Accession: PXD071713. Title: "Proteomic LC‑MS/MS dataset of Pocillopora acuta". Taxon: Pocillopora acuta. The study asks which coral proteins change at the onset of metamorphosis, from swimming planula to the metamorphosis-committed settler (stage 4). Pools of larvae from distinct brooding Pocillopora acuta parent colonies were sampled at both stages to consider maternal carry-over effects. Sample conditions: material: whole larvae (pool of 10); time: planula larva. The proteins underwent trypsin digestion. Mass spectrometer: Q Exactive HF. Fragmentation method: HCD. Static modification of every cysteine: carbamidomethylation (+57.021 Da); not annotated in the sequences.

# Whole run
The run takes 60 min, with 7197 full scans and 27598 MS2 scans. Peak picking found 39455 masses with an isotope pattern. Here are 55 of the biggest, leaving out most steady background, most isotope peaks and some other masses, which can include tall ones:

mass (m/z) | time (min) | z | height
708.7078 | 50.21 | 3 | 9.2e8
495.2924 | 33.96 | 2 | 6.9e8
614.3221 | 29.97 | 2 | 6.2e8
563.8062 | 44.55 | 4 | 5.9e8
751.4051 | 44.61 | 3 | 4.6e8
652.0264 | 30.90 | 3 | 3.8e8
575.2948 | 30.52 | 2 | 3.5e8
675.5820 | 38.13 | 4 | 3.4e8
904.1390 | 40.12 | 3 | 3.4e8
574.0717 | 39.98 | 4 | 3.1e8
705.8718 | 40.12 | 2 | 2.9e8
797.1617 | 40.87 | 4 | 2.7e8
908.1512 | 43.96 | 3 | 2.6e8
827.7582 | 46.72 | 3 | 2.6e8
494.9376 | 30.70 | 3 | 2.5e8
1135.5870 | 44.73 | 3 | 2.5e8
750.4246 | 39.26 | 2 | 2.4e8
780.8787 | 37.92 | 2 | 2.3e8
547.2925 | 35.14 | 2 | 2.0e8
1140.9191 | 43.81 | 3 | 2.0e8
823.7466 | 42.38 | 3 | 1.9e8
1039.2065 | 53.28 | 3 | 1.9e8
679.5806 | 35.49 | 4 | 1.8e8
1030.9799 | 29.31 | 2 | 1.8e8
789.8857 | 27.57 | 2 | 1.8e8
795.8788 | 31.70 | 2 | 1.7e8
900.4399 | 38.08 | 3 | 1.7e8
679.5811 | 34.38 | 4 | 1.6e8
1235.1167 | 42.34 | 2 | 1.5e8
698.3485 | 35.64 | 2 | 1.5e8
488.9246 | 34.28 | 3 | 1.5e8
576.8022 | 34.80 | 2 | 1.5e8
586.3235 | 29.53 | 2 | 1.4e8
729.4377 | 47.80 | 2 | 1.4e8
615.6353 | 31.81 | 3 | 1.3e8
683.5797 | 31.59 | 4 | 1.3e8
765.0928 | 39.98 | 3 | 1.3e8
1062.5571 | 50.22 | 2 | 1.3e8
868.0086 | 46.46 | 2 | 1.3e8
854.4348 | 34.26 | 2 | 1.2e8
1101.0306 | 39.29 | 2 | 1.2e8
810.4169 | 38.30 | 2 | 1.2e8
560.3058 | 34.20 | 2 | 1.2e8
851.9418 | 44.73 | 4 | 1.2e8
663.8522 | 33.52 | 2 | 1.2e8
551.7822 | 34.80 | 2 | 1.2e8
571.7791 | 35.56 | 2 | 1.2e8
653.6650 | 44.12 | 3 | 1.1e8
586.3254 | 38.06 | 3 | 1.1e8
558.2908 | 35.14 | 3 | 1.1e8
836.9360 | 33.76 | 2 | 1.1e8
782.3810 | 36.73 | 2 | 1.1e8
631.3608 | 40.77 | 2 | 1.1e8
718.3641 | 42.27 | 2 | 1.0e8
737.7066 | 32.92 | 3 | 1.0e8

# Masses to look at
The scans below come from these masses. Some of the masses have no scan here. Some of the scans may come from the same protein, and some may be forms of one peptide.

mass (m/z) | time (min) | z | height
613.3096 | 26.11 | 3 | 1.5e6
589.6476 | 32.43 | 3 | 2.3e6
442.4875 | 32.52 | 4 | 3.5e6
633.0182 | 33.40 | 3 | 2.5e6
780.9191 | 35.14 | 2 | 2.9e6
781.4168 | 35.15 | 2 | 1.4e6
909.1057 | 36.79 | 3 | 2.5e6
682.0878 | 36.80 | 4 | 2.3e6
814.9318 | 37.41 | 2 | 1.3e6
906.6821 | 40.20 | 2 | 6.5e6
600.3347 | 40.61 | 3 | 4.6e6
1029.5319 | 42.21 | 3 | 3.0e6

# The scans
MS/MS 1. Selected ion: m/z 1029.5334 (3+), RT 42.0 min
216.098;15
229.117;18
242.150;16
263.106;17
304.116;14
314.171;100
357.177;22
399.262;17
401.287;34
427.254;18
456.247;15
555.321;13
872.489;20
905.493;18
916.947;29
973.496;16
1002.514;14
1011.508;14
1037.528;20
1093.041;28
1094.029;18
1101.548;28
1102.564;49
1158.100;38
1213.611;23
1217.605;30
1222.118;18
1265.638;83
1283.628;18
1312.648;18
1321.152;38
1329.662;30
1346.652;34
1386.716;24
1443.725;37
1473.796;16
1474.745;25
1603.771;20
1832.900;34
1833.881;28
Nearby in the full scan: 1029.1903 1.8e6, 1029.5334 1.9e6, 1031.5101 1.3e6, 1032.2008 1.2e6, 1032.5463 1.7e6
Suggested sequence: VVDLQSQLQQITQEKEDTENELDLIR selected as M+2
Confidence: 99%
Source protein: Uncharacterized protein (pdam_00001022, A0A3M6T6I6, Pocillopora damicornis)
Peak assignments: 401.287 y3, 872.489 y7, 1102.564 y9, 1217.605 y10, 1346.652 y11, 1474.745 y12, 1603.771 y13, 1832.900 y15, 916.947 y15(2+), 973.496 y16(2+), 1037.528 y17(2+), 1101.548 y18(2+), 1158.100 y19(2+), 1222.118 y20(2+), 1265.638 y21(2+), 1329.662 y22(2+), 1443.725 y24(2+), 314.171 b3, 427.254 b4, 555.321 b5, 1093.041 y18-NH3(2+), 1213.611 y20-NH3(2+), 1321.152 y22-NH3(2+), 399.262 a4, 216.098 int QS, 229.117 int DL, 242.150 int LQ, 357.177 int DLQ, 456.247 int VDLQ

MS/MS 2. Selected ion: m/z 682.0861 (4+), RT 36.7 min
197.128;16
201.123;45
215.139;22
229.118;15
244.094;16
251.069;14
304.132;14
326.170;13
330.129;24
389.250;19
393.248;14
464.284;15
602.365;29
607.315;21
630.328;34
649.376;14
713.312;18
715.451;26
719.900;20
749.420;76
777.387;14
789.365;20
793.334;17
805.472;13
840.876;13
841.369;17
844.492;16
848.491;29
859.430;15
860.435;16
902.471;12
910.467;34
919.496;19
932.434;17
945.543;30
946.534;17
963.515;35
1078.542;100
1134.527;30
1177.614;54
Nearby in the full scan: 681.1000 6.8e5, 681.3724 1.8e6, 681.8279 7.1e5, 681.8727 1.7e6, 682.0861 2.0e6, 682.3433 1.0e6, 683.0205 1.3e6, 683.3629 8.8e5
Suggested sequence: IGHFNDEFDKGYQEVTELNVTIR selected as M+1
Confidence: 80%
Lower-ranked matches: IGHFN[Deamidated]DEFDKGYQEVTELNVTIR (prob. 10%)
Source protein: Uncharacterized protein (pdam_00001022, A0A3M6T6I6, Pocillopora damicornis)
Peak assignments for the leading candidate: 389.250 y3, 602.365 y5, 715.451 y6, 844.492 y7, 945.543 y8, 1078.542 y18(2+), 840.876 b14(2+)

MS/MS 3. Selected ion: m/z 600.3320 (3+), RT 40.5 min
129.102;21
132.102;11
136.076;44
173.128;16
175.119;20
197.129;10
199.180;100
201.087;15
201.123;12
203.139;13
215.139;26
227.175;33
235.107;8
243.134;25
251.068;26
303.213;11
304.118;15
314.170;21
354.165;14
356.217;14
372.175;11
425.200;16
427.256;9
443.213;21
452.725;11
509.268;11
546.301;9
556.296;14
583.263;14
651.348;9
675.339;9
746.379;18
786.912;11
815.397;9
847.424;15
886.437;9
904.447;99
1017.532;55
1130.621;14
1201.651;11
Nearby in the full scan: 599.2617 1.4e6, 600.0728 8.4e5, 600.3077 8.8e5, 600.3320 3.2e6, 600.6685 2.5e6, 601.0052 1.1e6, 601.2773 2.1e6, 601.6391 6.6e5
Suggested sequence: LIEIEALLGTAENEKR
Confidence: 90%
Source protein: Uncharacterized protein (pdam_00001022, A0A3M6T6I6, Pocillopora damicornis)
Peak assignments: 175.119 y1, 303.213 y2, 546.301 y4, 675.339 y5, 746.379 y6, 847.424 y7, 904.447 y8, 452.725 y8(2+), 1017.532 y9, 509.268 y9(2+), 1130.621 y10, 1201.651 y11, 786.912 y14(2+), 227.175 b2, 356.217 b3, 886.437 y8-H2O, 199.180 a2, 201.087 int EA, 215.139 int IE-CO, 243.134 int IE, 314.170 int IEA, 354.165 int EIE-H2O, 372.175 int EIE, 427.256 int IEAL, 443.213 int EIEA

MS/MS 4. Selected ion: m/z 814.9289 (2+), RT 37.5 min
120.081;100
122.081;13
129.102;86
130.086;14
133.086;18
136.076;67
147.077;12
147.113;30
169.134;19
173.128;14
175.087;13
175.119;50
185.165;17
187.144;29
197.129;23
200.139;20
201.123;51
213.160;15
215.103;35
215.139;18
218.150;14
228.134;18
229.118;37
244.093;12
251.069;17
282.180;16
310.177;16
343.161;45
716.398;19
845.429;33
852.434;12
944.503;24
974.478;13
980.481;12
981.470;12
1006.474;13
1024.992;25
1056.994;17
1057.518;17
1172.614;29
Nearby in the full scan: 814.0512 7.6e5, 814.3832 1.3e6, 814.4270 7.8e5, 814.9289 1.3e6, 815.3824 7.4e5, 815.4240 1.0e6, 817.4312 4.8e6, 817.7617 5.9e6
Suggested sequence: DLNIDLVEGQEALAK selected as M+1
Confidence: 99%
Source protein: Uncharacterized protein (pdam_00001022, A0A3M6T6I6, Pocillopora damicornis)
Peak assignments: 147.113 y1, 218.150 y2, 716.398 y7, 845.429 y8, 944.503 y9, 1172.614 y11, 229.118 b2, 343.161 b3, 129.102 y1-H2O, 130.086 y1-NH3, 200.139 y2-H2O, 201.123 a2

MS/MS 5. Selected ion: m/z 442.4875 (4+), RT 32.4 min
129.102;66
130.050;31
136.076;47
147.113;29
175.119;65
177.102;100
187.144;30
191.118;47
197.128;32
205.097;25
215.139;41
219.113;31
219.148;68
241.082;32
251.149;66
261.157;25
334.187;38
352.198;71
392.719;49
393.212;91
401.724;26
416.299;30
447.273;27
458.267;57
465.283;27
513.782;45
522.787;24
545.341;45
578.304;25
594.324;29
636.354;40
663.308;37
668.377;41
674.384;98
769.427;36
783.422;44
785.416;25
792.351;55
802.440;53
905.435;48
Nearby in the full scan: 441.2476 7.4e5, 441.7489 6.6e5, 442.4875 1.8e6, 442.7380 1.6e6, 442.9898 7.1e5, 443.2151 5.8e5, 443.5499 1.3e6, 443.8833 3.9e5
Suggested sequence: IHTLEEELQEELKR
Confidence: 99%
Source protein: Uncharacterized protein (pdam_00001022, A0A3M6T6I6, Pocillopora damicornis)
Peak assignments: 175.119 y1, 416.299 y3, 545.341 y4, 674.384 y5, 802.440 y6, 401.724 y6(2+), 458.267 y7(2+), 522.787 y8(2+), 251.149 b2, 352.198 b3, 465.283 b4, 594.324 b5, 785.416 y6-NH3, 392.719 y6-H2O(2+), 393.212 y6-NH3(2+), 513.782 y8-H2O(2+), 578.304 y9-H2O(2+), 334.187 b3-H2O, 447.273 b4-H2O, 187.144 int TL-CO, 197.128 int TL-H2O, 215.139 int TL

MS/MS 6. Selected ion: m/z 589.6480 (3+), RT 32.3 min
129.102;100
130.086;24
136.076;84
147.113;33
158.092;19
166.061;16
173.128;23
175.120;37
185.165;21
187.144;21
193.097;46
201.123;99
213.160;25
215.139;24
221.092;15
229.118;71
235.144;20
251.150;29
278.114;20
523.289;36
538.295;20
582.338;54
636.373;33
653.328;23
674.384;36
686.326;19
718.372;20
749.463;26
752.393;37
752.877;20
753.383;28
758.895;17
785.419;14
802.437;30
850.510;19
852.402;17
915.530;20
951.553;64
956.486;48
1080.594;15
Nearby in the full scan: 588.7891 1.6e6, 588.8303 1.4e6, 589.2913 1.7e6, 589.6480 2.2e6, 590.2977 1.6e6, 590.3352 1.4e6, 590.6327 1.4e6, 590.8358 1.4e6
The same neutral mass as scan 5, in a different charge state and at about the same time. Recurring here: that scan's b2, y1, y5 and y6.
Suggested sequence: IHTLEEELQEELKR
Confidence: 90%
Source protein: Uncharacterized protein (pdam_00001022, A0A3M6T6I6, Pocillopora damicornis)
Peak assignments: 175.120 y1, 674.384 y5, 802.437 y6, 915.530 y7, 758.895 y12(2+), 251.150 b2, 852.402 b7, 158.092 y1-NH3, 785.419 y6-NH3

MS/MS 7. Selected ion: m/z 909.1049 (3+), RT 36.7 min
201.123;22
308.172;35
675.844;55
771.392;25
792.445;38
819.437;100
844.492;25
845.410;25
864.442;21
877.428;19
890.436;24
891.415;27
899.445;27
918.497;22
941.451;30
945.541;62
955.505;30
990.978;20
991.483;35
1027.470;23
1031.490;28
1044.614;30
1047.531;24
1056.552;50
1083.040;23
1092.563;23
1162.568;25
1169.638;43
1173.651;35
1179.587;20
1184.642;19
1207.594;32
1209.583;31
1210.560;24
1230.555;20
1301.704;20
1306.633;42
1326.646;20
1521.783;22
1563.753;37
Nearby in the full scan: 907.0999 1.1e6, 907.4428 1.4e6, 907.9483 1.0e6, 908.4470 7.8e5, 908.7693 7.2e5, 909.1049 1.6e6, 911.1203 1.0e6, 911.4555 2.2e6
Suggested sequence: IGHFN[Deamidated]DEFDKGYQEVTELNVTIR
Confidence: 75%
Lower-ranked matches: something unlisted (prob. 25%)
Source protein: Uncharacterized protein (pdam_00001022, A0A3M6T6I6, Pocillopora damicornis), if the peptide is right
Peak assignments: 844.492 y7, 945.541 y8, 1044.614 y9, 1173.651 y10, 1301.704 y11, 1521.783 y13, 1209.583 y20(2+), 1306.633 y22(2+), 308.172 b3, 1210.560 b21-H2O(2+)

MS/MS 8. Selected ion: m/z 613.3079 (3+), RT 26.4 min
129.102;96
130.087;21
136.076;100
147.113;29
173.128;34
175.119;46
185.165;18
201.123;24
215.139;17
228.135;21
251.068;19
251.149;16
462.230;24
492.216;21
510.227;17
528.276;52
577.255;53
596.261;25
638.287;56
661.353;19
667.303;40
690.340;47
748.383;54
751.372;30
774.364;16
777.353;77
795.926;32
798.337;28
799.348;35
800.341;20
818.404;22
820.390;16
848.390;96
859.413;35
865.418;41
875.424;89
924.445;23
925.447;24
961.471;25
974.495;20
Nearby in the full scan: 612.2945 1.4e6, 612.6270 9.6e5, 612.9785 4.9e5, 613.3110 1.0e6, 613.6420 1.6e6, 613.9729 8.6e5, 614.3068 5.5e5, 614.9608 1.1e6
Suggested sequence: LRNDYDALQSDLNATK selected as M+1
Confidence: 90%
Source protein: Uncharacterized protein (pdam_00001022, A0A3M6T6I6, Pocillopora damicornis)
Peak assignments: 147.113 y1, 661.353 y6, 748.383 y7, 777.353 b6, 848.390 b7, 961.471 b8, 129.102 y1-H2O, 130.087 y1-NH3, 859.413 y8-NH3, 820.390 a7, 136.076 imm(Y)

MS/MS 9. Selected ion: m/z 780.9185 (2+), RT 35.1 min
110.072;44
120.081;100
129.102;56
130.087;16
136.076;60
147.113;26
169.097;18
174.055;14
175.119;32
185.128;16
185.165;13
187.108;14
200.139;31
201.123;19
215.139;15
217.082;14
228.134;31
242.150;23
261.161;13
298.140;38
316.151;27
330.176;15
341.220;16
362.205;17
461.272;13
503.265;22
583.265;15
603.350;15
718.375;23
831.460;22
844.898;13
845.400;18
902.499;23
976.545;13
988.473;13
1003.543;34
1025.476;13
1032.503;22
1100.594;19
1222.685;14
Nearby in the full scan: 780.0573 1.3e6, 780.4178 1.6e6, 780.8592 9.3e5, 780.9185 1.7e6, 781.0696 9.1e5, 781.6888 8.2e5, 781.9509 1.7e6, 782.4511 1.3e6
Suggested sequence: VSELQTALDAAVQSK selected as M+1
Confidence: 99%
Source protein: Uncharacterized protein (pdam_00001022, A0A3M6T6I6, Pocillopora damicornis)
Peak assignments: 147.113 y1, 362.205 y3, 461.272 y4, 603.350 y6, 718.375 y7, 831.460 y8, 902.499 y9, 1003.543 y10, 187.108 b2, 316.151 b3, 129.102 y1-H2O, 130.087 y1-NH3, 169.097 b2-H2O, 298.140 b3-H2O, 242.150 int AAV

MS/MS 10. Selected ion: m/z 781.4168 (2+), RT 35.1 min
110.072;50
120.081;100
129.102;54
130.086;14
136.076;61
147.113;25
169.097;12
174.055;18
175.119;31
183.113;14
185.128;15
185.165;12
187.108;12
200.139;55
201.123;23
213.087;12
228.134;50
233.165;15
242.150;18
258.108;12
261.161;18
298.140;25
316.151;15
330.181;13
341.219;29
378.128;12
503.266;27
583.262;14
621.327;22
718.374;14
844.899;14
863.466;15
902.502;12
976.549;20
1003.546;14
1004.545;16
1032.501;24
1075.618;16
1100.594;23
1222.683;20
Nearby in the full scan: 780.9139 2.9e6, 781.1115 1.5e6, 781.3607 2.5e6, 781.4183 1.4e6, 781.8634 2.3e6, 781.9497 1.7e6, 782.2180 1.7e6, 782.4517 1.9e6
Suggested sequence: VSELQTALDAAVQSK selected as M+2
Confidence: 85%
Lower-ranked matches: something unlisted (prob. 15%)
Source protein: Uncharacterized protein (pdam_00001022, A0A3M6T6I6, Pocillopora damicornis)
Peak assignments: 147.113 y1, 718.374 y7, 902.502 y9, 1003.546 y10, 187.108 b2, 316.151 b3, 129.102 y1-H2O, 130.086 y1-NH3, 169.097 b2-H2O, 298.140 b3-H2O, 1004.545 y10 13C

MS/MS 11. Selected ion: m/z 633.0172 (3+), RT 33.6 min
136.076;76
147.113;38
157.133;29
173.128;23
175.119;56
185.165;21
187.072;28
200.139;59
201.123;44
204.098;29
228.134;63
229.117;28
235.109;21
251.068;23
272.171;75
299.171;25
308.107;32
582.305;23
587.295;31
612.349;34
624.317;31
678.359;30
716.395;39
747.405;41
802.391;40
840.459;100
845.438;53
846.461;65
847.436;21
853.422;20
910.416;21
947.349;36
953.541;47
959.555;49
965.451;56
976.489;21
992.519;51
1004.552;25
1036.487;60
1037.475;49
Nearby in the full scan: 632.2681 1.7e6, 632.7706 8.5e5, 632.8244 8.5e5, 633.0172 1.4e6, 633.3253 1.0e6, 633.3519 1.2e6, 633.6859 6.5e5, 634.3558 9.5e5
Suggested sequence: IRDLNIDLVEGQEALAK
Confidence: 90%
Source protein: Uncharacterized protein (pdam_00001022, A0A3M6T6I6, Pocillopora damicornis)
Peak assignments: 147.113 y1, 716.395 y7, 845.438 y8, 612.349 b5, 840.459 b7, 953.541 b8, 200.139 y2-H2O, 201.123 y2-NH3

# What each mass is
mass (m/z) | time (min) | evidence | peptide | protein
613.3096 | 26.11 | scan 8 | LRNDYDALQSDLNATK selected as M+1 | Uncharacterized protein (A0A3M6T6I6)
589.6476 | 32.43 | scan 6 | IHTLEEELQEELKR | Uncharacterized protein (A0A3M6T6I6)
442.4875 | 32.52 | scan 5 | IHTLEEELQEELKR | Uncharacterized protein (A0A3M6T6I6)
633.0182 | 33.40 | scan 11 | IRDLNIDLVEGQEALAK | Uncharacterized protein (A0A3M6T6I6)
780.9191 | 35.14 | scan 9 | VSELQTALDAAVQSK selected as M+1 | Uncharacterized protein (A0A3M6T6I6)
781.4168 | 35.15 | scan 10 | VSELQTALDAAVQSK selected as M+2 | Uncharacterized protein (A0A3M6T6I6)
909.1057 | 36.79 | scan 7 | IGHFN[Deamidated]DEFDKGYQEVTELNVTIR (uncertain) | Uncharacterized protein (A0A3M6T6I6), if the peptide is right
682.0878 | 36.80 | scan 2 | IGHFNDEFDKGYQEVTELNVTIR selected as M+1 (uncertain) | Uncharacterized protein (A0A3M6T6I6)
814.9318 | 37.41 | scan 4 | DLNIDLVEGQEALAK selected as M+1 | Uncharacterized protein (A0A3M6T6I6)
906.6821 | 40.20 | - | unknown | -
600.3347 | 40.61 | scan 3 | LIEIEALLGTAENEKR | Uncharacterized protein (A0A3M6T6I6)
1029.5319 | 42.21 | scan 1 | VVDLQSQLQQITQEKEDTENELDLIR selected as M+2 | Uncharacterized protein (A0A3M6T6I6)

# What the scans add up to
- Scans 1, 2, 3, 4, 5, 6, 8, 9, 10 and 11: 8 peptides of Uncharacterized protein (pdam_00001022, A0A3M6T6I6, Pocillopora damicornis). These scans cover residues 2638-2660, 2805-2830, 2917-2933, 2959-2973, 2987-3000, 3053-3068 and 3237-3252 of its 3917 residues. Scan 7 may belong here too.